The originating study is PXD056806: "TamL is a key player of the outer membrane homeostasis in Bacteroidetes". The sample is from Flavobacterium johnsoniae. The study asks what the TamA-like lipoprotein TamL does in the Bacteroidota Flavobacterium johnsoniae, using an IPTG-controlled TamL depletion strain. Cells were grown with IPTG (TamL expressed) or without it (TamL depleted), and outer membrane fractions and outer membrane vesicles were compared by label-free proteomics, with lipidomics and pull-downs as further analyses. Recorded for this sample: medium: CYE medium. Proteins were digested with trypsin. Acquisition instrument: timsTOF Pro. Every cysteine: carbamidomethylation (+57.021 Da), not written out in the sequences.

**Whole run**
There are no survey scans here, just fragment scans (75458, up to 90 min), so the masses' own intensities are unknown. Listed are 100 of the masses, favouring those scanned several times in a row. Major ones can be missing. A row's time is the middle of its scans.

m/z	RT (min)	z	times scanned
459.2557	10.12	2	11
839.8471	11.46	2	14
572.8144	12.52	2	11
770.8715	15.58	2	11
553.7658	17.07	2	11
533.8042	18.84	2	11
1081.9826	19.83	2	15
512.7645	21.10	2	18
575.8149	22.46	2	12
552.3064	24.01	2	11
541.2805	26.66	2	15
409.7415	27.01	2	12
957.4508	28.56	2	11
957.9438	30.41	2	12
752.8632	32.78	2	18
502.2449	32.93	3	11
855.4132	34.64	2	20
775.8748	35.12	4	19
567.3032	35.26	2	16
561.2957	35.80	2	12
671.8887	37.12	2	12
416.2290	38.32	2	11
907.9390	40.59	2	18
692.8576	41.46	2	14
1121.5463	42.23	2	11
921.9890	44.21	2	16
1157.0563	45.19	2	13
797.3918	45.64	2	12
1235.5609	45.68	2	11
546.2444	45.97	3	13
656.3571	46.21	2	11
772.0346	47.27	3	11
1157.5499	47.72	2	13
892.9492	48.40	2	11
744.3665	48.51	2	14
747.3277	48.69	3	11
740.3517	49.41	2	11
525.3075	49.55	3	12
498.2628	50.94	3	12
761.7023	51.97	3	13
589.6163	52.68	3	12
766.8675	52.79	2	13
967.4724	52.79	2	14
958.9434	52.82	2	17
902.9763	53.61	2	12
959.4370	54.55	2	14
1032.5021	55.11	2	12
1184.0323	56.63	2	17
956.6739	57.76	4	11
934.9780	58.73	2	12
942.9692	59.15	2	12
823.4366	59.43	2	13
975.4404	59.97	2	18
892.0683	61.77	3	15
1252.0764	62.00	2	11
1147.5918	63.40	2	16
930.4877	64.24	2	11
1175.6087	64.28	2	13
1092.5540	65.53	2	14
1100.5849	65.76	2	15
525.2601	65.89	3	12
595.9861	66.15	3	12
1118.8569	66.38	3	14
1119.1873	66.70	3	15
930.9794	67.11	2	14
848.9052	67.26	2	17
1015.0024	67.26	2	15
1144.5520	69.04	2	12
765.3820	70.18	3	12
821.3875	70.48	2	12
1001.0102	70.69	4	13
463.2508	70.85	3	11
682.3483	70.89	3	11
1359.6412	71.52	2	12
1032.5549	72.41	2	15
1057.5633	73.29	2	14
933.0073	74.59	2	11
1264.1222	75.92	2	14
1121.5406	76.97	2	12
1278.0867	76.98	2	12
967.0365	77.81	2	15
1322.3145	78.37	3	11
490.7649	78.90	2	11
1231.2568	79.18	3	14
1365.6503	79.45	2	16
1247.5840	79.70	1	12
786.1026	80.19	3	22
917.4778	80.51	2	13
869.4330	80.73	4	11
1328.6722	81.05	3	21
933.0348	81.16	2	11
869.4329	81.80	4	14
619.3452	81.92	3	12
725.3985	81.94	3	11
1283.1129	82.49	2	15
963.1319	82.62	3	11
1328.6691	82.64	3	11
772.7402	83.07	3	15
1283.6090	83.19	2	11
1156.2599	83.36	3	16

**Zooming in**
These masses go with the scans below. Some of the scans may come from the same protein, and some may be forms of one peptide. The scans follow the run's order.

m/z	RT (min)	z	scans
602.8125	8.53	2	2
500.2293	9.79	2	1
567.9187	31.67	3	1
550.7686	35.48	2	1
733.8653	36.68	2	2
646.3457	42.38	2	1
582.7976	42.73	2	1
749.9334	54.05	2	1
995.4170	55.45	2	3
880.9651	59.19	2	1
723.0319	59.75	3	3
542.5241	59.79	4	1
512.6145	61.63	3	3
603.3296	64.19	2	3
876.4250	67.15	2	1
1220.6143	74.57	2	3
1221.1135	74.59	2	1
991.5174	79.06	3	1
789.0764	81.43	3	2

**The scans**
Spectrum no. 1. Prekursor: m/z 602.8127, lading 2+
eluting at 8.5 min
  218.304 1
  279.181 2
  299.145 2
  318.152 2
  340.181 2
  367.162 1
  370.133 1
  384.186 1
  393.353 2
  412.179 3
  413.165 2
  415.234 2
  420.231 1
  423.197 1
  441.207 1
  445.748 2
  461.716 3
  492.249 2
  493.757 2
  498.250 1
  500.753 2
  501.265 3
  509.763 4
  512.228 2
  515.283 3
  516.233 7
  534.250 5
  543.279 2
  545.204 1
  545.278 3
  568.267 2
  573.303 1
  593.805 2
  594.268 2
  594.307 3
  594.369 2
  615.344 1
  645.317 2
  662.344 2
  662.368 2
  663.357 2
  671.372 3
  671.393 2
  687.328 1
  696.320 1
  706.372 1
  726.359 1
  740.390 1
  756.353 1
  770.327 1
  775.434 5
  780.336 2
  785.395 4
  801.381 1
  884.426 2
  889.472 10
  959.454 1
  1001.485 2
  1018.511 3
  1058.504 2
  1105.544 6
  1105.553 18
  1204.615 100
Peptide: VSENLKDNTGK - very high, 99%
Explained peaks: 534.250 [y5]; 662.344 [y6 +K]; 775.434 [y7 +L]; 889.472 [y8 +N]; 1018.511 [y9 +E]; 509.763 [y9++]; 1105.544 [y10 +S]; 543.279 [b5]; 671.372 [b6 +K]; 1001.485 [b9 +DNT]; 1058.504 [b10 +G]; 516.233 [y5-H2O]; 645.317 [y6-NH3]; 500.753 [y9-H2O++]; 412.179 [b4-H2O]; 413.165 [b4-NH3]; 515.283 [a5]; 593.805 [precursor-H2O++]; 1204.615 [precursor]

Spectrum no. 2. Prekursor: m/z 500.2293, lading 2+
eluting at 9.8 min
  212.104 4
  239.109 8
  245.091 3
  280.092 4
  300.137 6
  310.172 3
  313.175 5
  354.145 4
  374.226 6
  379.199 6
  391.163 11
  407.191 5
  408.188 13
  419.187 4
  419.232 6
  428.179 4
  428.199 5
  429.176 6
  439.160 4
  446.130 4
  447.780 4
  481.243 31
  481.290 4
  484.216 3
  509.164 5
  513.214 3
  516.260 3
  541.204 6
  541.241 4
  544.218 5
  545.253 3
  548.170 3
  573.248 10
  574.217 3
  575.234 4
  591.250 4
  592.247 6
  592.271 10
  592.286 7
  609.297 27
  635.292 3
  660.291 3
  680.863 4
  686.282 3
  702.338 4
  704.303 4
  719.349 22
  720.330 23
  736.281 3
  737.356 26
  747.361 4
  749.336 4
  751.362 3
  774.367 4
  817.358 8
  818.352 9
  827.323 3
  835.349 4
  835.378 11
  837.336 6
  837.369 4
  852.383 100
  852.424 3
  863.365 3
Peptide: FDQQGNYK - very high, 99%
Explained peaks: 310.172 [y2 +YK]; 481.243 [y4 +GN]; 609.297 [y5 +Q]; 737.356 [y6 +Q]; 852.383 [y7 +D]; 391.163 [b3 +FDQ]; 407.191 [y3-NH3]; 592.271 [y5-NH3]; 720.330 [y6-NH3]; 245.091 [b2-H2O]; 835.349 [b7-H2O]

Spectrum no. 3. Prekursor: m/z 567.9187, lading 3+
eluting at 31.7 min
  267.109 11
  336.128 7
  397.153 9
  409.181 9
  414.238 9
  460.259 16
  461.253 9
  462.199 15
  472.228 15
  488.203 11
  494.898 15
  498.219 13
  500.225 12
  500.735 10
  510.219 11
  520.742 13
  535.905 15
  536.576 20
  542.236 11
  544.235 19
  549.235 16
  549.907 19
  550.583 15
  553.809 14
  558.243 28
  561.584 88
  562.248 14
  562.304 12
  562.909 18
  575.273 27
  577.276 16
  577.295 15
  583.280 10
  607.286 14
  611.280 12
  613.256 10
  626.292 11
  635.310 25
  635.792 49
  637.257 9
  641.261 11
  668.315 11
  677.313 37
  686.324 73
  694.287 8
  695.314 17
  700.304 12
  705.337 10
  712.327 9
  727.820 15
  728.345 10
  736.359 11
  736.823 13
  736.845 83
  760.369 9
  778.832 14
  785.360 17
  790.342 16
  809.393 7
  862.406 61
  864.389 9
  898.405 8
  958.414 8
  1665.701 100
Peptide: no peptide assigned

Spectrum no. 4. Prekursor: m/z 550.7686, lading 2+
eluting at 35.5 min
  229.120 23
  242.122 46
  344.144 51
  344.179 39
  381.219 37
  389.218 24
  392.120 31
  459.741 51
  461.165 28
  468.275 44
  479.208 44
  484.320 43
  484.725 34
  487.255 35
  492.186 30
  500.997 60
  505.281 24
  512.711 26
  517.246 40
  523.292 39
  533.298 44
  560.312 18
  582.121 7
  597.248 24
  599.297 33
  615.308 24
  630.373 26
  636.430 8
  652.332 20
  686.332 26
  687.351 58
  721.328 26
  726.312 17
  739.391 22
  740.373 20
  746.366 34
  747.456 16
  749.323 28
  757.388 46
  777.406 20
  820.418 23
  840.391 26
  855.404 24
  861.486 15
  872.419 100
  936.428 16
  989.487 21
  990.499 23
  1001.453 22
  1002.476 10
Peptide: VEDAYAAFSK - very high, 99%
Explained peaks: 381.219 [y3 +FSK]; 523.292 [y5 +AA]; 757.388 [y7 +AY]; 872.419 [y8 +D]; 1001.453 [y9 +E]; 229.120 [b2 +VE]; 344.144 [b3 +D]; 505.281 [y5-H2O]; 739.391 [y7-H2O]; 740.373 [y7-NH3]; 855.404 [y8-NH3]; 936.428 [b9-H2O]

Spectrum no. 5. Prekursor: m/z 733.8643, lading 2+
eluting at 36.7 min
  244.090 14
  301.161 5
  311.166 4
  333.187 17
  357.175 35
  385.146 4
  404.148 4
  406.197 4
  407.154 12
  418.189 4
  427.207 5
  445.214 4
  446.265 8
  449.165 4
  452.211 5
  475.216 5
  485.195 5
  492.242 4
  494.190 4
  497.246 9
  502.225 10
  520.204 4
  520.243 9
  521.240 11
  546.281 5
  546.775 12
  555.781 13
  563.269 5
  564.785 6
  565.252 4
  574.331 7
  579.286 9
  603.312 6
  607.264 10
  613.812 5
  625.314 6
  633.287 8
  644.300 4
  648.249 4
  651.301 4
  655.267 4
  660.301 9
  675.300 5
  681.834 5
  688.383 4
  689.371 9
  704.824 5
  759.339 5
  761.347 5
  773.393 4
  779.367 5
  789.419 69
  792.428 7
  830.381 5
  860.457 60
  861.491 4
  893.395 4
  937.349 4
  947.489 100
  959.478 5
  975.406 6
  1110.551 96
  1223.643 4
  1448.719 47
Peptide: GGEIYSATNQLGTR - very high, 99%
Explained peaks: 333.187 [y3 +GTR]; 446.265 [y4 +L]; 574.331 [y5 +Q]; 688.383 [y6 +N]; 789.419 [y7 +T]; 860.457 [y8 +A]; 947.489 [y9 +S]; 1110.551 [y10 +Y]; 555.781 [y10++]; 1223.643 [y11 +I]; 244.090 [b3 +GGE]; 357.175 [b4 +I]; 520.243 [b5 +Y]; 607.264 [b6 +S]; 779.367 [b8 +AT]; 893.395 [b9 +N]; 546.775 [y10-H2O++]; 603.312 [y11-H2O++]; 502.225 [b5-H2O]; 660.301 [b7-H2O]; 761.347 [b8-H2O]; 492.242 [a5]; 406.197 [int(EIY)]

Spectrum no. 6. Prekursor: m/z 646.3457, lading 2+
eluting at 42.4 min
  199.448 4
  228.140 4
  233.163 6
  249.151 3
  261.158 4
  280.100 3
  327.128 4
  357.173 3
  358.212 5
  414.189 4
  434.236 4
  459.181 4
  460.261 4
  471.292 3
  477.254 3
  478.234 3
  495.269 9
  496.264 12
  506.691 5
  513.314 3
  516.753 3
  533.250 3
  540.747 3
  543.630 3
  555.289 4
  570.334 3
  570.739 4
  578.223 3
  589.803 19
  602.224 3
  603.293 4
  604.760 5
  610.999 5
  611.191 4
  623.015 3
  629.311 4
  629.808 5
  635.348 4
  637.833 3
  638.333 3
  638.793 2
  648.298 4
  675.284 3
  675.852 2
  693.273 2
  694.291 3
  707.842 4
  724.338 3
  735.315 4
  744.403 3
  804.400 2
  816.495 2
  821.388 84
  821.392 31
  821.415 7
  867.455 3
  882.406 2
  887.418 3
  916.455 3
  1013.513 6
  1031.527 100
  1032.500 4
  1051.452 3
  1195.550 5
Peptide: IFPIPNDPNHK - very high, 99%
Explained peaks: 495.269 [y4]; 724.338 [y6 +ND]; 821.388 [y7 +P]; 1031.527 [y9 +PI]; 589.803 [y10++ +F]; 261.158 [b2 +IF]; 358.212 [b3 +P]; 471.292 [b4 +I]; 477.254 [y4-H2O]; 478.234 [y4-NH3]; 916.455 [y8-H2O]; 1013.513 [y9-H2O]; 233.163 [a2]; 637.833 [precursor-NH3++]; 327.128 [int(PND)]; 675.284 [int(PNDPNH)]; 638.333 [precursor-NH3++ M+1]

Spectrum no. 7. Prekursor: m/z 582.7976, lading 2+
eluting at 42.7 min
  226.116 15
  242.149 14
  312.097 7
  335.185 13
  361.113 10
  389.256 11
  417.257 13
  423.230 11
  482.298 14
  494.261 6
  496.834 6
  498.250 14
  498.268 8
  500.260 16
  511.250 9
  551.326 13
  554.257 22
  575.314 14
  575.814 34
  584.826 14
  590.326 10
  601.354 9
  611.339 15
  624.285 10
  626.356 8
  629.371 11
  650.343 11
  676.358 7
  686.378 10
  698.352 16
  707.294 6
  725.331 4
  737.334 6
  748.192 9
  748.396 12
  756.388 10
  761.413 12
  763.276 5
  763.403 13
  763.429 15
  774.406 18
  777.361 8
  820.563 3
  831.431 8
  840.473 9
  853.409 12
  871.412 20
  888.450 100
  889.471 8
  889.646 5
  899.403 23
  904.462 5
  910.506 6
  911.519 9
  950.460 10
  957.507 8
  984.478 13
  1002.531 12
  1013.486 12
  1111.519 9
Peptide: YINYIYSTK - very high, 99%
Explained peaks: 498.250 [y4]; 611.339 [y5 +I]; 774.406 [y6 +Y]; 888.450 [y7 +N]; 554.257 [b4]; 756.388 [y6-H2O]; 871.412 [y7-NH3]

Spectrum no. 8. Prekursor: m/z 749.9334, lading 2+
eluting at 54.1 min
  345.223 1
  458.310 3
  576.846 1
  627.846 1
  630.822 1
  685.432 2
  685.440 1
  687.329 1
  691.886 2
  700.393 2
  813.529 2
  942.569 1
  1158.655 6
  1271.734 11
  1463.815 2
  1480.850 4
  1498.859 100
Peptide: VQIDTEKNILLGR - very high, 99%
Explained peaks: 345.223 [y3 +LGR]; 458.310 [y4 +L]; 685.432 [y6 +NI]; 813.529 [y7 +K]; 942.569 [y8 +E]; 1158.655 [y10 +DT]; 1271.734 [y11 +I]; 700.393 [y12++ +Q]; 627.846 [y11-NH3++]; 691.886 [y12-NH3++]; 1498.859 [precursor]

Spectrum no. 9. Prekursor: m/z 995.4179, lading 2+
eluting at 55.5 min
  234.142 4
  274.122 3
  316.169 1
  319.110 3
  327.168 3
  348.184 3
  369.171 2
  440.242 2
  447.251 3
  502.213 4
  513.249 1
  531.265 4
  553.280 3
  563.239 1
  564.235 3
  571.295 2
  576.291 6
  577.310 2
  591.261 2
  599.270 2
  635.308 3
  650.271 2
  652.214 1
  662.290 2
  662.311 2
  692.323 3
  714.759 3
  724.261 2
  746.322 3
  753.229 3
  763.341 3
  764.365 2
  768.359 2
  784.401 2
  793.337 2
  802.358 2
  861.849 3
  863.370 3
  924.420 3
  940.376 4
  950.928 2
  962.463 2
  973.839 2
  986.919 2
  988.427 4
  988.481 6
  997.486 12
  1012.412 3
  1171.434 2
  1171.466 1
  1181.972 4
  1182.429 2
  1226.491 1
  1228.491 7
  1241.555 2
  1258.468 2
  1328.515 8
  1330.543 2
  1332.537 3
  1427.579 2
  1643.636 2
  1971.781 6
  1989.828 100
Peptide: LMASCVTGCMDGMEVNSK - high, 90%
Explained peaks: 234.142 [y2 +SK]; 348.184 [y3 +N]; 447.251 [y4 +V]; 576.291 [y5 +E]; 764.365 [y7 +GM]; 1328.515 [y12]; 1427.579 [y13 +V]; 316.169 [b3 +LMA]; 662.290 [b6 +SCV]; 763.341 [b7 +T]; 802.358 [b8-H2O]

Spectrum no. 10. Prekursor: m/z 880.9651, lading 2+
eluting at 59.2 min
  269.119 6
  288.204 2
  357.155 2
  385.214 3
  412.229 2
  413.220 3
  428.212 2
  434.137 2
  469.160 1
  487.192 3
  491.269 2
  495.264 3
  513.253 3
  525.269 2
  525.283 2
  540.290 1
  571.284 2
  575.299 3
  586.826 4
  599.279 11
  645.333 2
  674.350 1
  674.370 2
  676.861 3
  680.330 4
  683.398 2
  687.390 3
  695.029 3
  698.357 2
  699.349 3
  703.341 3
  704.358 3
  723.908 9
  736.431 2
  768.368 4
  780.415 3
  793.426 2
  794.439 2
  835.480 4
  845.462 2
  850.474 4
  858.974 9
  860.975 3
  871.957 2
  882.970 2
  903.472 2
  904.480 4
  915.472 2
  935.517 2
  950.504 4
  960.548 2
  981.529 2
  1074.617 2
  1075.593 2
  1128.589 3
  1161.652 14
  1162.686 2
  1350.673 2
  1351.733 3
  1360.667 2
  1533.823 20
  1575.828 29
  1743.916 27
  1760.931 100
Peptide: DAQGNIVLDTNGKFLR - high, 90%
Explained peaks: 288.204 [y2 +LR]; 835.480 [y7]; 950.504 [y8 +D]; 723.908 [y13++]; 599.279 [b6]; 793.426 [b8-H2O]; 571.284 [a6]; 871.957 [precursor-H2O++]; 1760.931 [precursor]

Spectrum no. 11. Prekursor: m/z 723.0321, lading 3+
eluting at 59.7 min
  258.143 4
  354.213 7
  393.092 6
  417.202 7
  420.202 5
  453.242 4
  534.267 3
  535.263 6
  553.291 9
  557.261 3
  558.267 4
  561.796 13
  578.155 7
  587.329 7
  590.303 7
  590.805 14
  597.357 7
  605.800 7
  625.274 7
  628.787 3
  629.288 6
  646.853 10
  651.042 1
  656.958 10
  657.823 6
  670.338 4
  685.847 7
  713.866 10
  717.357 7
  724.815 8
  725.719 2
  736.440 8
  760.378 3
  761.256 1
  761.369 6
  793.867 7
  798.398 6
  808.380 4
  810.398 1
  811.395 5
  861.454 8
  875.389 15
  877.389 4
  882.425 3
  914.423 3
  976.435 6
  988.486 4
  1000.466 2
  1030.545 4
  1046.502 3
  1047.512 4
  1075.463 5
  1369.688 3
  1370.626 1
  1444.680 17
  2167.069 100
Peptide: RTFEPEDIGPNIQLHMNR - very high, 99%
Explained peaks: 420.202 [y3 +MNR]; 557.261 [y4 +H]; 670.338 [y5 +L]; 798.398 [y6 +Q]; 561.796 [y9++ +PNI]; 590.303 [y10++ +G]; 646.853 [y11++ +I]; 534.267 [b4]; 875.389 [b7 +PED]; 988.486 [b8 +I]; 628.787 [b11++ +GPN]; 1369.688 [b12 +I]; 553.291 [y9-NH3++]; 760.378 [y13-NH3++]; 717.357 [precursor-NH3+++]; 2167.069 [precursor]

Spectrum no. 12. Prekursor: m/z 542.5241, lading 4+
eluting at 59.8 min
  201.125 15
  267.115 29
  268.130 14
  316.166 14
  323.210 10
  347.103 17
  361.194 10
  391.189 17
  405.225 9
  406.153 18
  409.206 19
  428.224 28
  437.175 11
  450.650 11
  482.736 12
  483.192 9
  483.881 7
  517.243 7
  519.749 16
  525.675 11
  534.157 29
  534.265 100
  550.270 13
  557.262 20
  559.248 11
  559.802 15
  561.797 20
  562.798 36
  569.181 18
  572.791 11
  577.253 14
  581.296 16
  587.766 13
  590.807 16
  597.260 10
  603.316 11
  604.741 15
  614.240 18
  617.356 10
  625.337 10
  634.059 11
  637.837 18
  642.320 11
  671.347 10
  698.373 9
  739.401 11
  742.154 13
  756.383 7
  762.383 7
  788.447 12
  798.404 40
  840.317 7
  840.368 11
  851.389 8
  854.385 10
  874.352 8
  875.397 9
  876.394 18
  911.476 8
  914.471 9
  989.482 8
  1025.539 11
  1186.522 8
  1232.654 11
Same neutral mass as scan 11, at another charge and at about the same time. Shared peaks include scan 11's b4, b7, y4, y6 and y9++.
Peptide: RTFEPEDIGPNIQLHMNR - very high, 99%
Explained peaks: 557.262 [y4]; 798.404 [y6 +QL]; 911.476 [y7 +I]; 1025.539 [y8 +N]; 561.797 [y9++ +P]; 405.225 [b3 +RTF]; 534.265 [b4 +E]; 316.166 [b5++ +P]; 875.397 [b7 +ED]; 391.189 [y6-NH3++]; 517.243 [b4-NH3]

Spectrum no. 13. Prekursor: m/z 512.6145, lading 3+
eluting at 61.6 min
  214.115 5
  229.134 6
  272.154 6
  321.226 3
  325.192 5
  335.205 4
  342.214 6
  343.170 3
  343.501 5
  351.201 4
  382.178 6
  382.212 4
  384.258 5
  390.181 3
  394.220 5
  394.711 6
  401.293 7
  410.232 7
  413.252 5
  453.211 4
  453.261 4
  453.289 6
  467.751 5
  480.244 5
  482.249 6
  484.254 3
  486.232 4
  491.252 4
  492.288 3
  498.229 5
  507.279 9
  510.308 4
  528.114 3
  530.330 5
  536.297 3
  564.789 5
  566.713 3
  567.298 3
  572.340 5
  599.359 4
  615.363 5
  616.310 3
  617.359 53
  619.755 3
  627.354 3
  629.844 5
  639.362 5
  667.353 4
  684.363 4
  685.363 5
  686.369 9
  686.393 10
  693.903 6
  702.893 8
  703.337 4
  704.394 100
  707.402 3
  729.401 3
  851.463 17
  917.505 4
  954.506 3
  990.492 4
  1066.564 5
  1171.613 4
Peptide: MKPINTFSSELLR - very high, 99%
Explained peaks: 401.293 [y3 +LLR]; 530.330 [y4 +E]; 617.359 [y5 +S]; 704.394 [y6 +S]; 851.463 [y7 +F]; 1066.564 [y9 +NT]; 702.893 [y12++ +KPI]; 685.363 [b6]; 384.258 [y3-NH3]; 599.359 [y5-H2O]; 686.393 [y6-H2O]; 467.751 [y8-H2O++]; 629.844 [y11-H2O++]; 693.903 [y12-H2O++]; 453.261 [b4-NH3]; 567.298 [b5-NH3]; 667.353 [b6-H2O]; 616.310 [b11-NH3++]

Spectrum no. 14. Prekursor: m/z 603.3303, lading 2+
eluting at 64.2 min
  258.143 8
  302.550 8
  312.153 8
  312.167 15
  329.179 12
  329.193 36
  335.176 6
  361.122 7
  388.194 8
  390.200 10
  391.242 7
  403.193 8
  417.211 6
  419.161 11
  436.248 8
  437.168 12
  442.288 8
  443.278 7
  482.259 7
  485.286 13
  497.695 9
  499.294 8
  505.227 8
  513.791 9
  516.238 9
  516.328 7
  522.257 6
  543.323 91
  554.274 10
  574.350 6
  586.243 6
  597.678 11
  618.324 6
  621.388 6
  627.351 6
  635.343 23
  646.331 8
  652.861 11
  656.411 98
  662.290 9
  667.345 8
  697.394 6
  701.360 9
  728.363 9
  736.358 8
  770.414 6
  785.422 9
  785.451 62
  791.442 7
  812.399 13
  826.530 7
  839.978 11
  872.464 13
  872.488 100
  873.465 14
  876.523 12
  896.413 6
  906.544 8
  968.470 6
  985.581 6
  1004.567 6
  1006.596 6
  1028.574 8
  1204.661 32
Peptide: YGLSEITLPGR - very high, 99%
Explained peaks: 329.193 [y3 +PGR]; 543.323 [y5 +TL]; 656.411 [y6 +I]; 785.451 [y7 +E]; 872.488 [y8 +S]; 985.581 [y9 +L]; 312.167 [y3-NH3]; 403.193 [b4-H2O]; 258.143 [int(GLS)]

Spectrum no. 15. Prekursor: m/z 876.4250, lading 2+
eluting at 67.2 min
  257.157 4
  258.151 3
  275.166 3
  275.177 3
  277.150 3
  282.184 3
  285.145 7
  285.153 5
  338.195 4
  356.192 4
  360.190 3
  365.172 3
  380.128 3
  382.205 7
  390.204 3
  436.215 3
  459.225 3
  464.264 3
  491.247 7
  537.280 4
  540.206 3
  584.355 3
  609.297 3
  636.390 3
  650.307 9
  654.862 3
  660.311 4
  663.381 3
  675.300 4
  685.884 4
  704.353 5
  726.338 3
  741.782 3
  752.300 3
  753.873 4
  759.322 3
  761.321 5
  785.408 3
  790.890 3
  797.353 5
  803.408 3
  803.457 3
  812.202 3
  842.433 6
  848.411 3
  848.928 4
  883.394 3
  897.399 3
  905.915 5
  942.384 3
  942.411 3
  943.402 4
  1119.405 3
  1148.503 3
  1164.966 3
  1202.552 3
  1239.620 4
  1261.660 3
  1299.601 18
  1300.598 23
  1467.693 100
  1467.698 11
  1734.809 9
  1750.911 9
Peptide: GNLPAPLFCQYTDQK - very high, 99%
Explained peaks: 275.177 [y2 +QK]; 390.204 [y3 +D]; 491.247 [y4 +T]; 942.411 [y7 +CQY]; 1202.552 [y9 +LF]; 1299.601 [y10 +P]; 650.307 [y10++]; 1467.693 [y12 +PA]; 790.890 [y13++ +L]; 285.153 [b3 +GNL]; 382.205 [b4 +P]; 663.381 [b7 +APL]; 436.215 [b5-NH3]; 257.157 [a3]; 1300.598 [y10 M+1]

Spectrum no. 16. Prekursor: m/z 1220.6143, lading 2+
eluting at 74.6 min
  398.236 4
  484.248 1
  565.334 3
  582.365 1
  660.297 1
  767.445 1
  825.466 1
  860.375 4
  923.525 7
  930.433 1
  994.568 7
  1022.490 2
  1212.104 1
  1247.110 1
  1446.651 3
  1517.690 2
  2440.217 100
Peptide: GNLIIAGQGVAPTSMGLSNDFSYK - high, 90%
Explained peaks: 860.375 [y7]; 1446.651 [y13]; 1517.690 [y14 +A]; 398.236 [b4]; 582.365 [b6 +IA]; 767.445 [b8 +GQ]; 923.525 [b10 +GV]; 994.568 [b11 +A]; 565.334 [b6-NH3]; 1212.104 [precursor-NH3++]; 2440.217 [precursor]

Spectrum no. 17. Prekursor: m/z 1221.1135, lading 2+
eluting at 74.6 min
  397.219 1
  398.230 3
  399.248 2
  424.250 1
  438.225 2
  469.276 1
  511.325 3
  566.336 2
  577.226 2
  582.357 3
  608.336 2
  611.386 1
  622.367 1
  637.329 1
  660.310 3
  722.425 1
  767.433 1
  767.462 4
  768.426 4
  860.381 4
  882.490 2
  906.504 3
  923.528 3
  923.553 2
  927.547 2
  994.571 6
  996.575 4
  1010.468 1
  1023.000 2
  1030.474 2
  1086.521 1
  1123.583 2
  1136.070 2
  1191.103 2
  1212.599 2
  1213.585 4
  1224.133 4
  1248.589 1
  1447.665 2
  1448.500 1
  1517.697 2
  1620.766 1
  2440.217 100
Peptide: GNLIIAGQGVAPTSMGLSNDFSYK as its M+1 isotope - high, 90%
Explained peaks: 860.381 [y7]; 1030.474 [y9 +GL]; 1517.697 [y14]; 511.325 [b5]; 582.357 [b6 +A]; 767.433 [b8 +GQ]; 923.528 [b10 +GV]; 994.571 [b11 +A]; 622.367 [b7-NH3]; 906.504 [b10-NH3]; 2440.217 [precursor]

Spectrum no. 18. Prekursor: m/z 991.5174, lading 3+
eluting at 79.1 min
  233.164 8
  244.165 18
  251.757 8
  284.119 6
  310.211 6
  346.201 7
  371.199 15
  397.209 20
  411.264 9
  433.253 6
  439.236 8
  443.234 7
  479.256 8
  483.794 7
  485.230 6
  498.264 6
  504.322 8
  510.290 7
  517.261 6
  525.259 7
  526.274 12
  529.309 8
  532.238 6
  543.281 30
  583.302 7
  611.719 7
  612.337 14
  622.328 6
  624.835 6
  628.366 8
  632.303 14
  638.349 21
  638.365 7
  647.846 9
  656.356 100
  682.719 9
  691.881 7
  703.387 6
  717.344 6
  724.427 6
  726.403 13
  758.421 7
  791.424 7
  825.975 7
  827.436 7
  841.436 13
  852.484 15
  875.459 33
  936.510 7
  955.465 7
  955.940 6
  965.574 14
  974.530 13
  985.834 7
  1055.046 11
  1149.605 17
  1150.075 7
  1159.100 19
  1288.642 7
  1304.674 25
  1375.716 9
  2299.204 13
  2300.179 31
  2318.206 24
Peptide: TALEQLPVLTSTGANTAGCLVNGEAFLPK - high, 90%
Explained peaks: 244.165 [y2 +PK]; 504.322 [y4 +FL]; 875.459 [y8]; 974.530 [y9 +V]; 1304.674 [y12 +GCL]; 1375.716 [y13 +A]; 1159.100 [y23++]; 543.281 [b5]; 656.356 [b6 +L]; 852.484 [b8 +PV]; 965.574 [b9 +L]; 479.256 [y9-NH3++]; 2299.204 [y23-H2O]; 2300.179 [y23-NH3]; 1150.075 [y23-H2O++]; 397.209 [b4-H2O]; 525.259 [b5-H2O]; 638.349 [b6-H2O]; 628.366 [a6]; 985.834 [precursor-NH3+++]; 310.211 [int(LPV)]; 411.264 [int(PVLT)]

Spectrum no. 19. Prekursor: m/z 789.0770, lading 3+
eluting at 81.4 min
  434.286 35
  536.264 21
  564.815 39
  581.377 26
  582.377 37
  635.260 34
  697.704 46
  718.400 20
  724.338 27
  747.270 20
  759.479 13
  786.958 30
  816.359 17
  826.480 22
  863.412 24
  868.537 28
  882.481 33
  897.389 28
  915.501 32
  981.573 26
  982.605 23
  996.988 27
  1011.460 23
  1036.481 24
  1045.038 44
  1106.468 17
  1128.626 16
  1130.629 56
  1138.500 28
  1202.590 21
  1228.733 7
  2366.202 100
Peptide: LYVCN[+0.9840]GSTLEVFDALTLAHLK - moderate, 75% or none of these - very low, 25%
Explained peaks: 581.377 [y5]; 981.573 [y9]; 1128.626 [y10 +F]; 564.815 [y10++]; 915.501 [y17++]; 1045.038 [y19++ +VC]; 536.264 [b4]; 1138.500 [b10]

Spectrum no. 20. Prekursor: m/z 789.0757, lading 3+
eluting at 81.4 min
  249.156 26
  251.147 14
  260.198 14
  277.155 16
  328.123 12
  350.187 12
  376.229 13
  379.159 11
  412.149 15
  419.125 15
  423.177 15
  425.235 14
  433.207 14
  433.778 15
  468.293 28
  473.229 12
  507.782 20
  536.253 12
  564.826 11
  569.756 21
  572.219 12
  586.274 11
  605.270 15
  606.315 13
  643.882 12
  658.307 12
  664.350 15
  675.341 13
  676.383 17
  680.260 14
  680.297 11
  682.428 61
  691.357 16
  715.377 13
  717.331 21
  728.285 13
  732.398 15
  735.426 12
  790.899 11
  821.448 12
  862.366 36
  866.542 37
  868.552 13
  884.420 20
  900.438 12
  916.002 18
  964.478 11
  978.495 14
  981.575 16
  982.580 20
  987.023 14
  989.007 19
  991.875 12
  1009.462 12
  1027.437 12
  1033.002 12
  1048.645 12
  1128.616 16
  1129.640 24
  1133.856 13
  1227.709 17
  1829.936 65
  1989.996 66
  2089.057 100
Peptide: LYVCN[+0.9840]GSTLEVFDALTLAHLK - high, 95%
Explained peaks: 260.198 [y2 +LK]; 468.293 [y4 +AH]; 682.428 [y6 +TL]; 866.542 [y8 +AL]; 433.778 [y8++]; 981.575 [y9 +D]; 564.826 [y10++ +F]; 1227.709 [y11 +V]; 735.426 [y13++ +LE]; 1829.936 [y17]; 1989.996 [y18 +C]; 2089.057 [y19 +V]; 277.155 [b2 +LY]; 376.229 [b3 +V]; 536.253 [b4 +C]; 1009.462 [b9]; 249.156 [a2]; 433.207 [int(VFDA)]

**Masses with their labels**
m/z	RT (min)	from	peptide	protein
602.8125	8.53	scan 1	VSENLKDNTGK	Delta-aminolevulinic acid dehydratase (A0A1M5RFL4)
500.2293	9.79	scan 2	FDQQGNYK	Cytochrome c assembly protein (A5FFP0)
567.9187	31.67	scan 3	unknown	-
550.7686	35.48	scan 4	VEDAYAAFSK	lpxD
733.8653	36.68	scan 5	GGEIYSATNQLGTR	SusC-like TonB-dependent receptor (A5FGE4)
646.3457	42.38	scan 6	IFPIPNDPNHK	Cytochrome c assembly protein (A5FFP0)
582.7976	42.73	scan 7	YINYIYSTK	lpxD
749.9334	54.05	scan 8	VQIDTEKNILLGR	NADH dehydrogenase subunit G (A0A1M6QB21)
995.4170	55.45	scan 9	LMASCVTGCMDGMEVNSK	NADH dehydrogenase subunit G (A0A1M6QB21)
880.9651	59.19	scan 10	DAQGNIVLDTNGKFLR	SusC-like TonB-dependent receptor (A5FGE4)
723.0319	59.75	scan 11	RTFEPEDIGPNIQLHMNR	NADH dehydrogenase subunit G (A0A1M6QB21)
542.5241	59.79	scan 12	RTFEPEDIGPNIQLHMNR	NADH dehydrogenase subunit G (A0A1M6QB21)
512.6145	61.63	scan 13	MKPINTFSSELLR	Cytochrome c assembly protein (A5FFP0)
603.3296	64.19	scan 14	YGLSEITLPGR	SusC-like TonB-dependent receptor (A5FGE4)
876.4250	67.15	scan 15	GNLPAPLFCQYTDQK	Uncharacterized protein (A0A1M5V920)
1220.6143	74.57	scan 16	GNLIIAGQGVAPTSMGLSNDFSYK	SusC-like TonB-dependent receptor (A5FGE4)
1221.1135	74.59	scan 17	GNLIIAGQGVAPTSMGLSNDFSYK as its M+1 isotope	SusC-like TonB-dependent receptor (A5FGE4)
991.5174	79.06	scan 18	TALEQLPVLTSTGANTAGCLVNGEAFLPK	Uncharacterized protein (A0A1M5V920)
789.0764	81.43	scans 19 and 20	LYVCN[+0.9840]GSTLEVFDALTLAHLK	Hypothetical lipoprotein (A5FAG0)

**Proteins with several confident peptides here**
- Scans 2, 6 and 13: 3 peptides of Cytochrome c assembly protein (Fjoh_2951, A5FFP0). These scans cover residues 557-569, 630-637 and 679-689 of its 1074 residues.
- Scans 4 and 7: 2 peptides of UDP-3-O-acylglucosamine N-acyltransferase (lpxD, A0A1M5SPK6). These scans cover residues 46-54 and 77-86 of its 347 residues.
- Scans 5, 10, 14, 16 and 17: 4 peptides of SusC-like TonB-dependent receptor (Fjoh_2711, A5FGE4). These scans cover residues 837-876 and 889-913 of its 1032 residues.
- Scans 8, 9, 11 and 12: 3 peptides of NADH dehydrogenase subunit G (SAMN05444388_101710, A0A1M6QB21). These scans cover residues 68-85, 139-156 and 310-322 of its 342 residues.
- Scans 15 and 18: 2 peptides of Uncharacterized protein (SAMN05444388_11653, A0A1M5V920). These scans cover residues 25-68 of its 175 residues.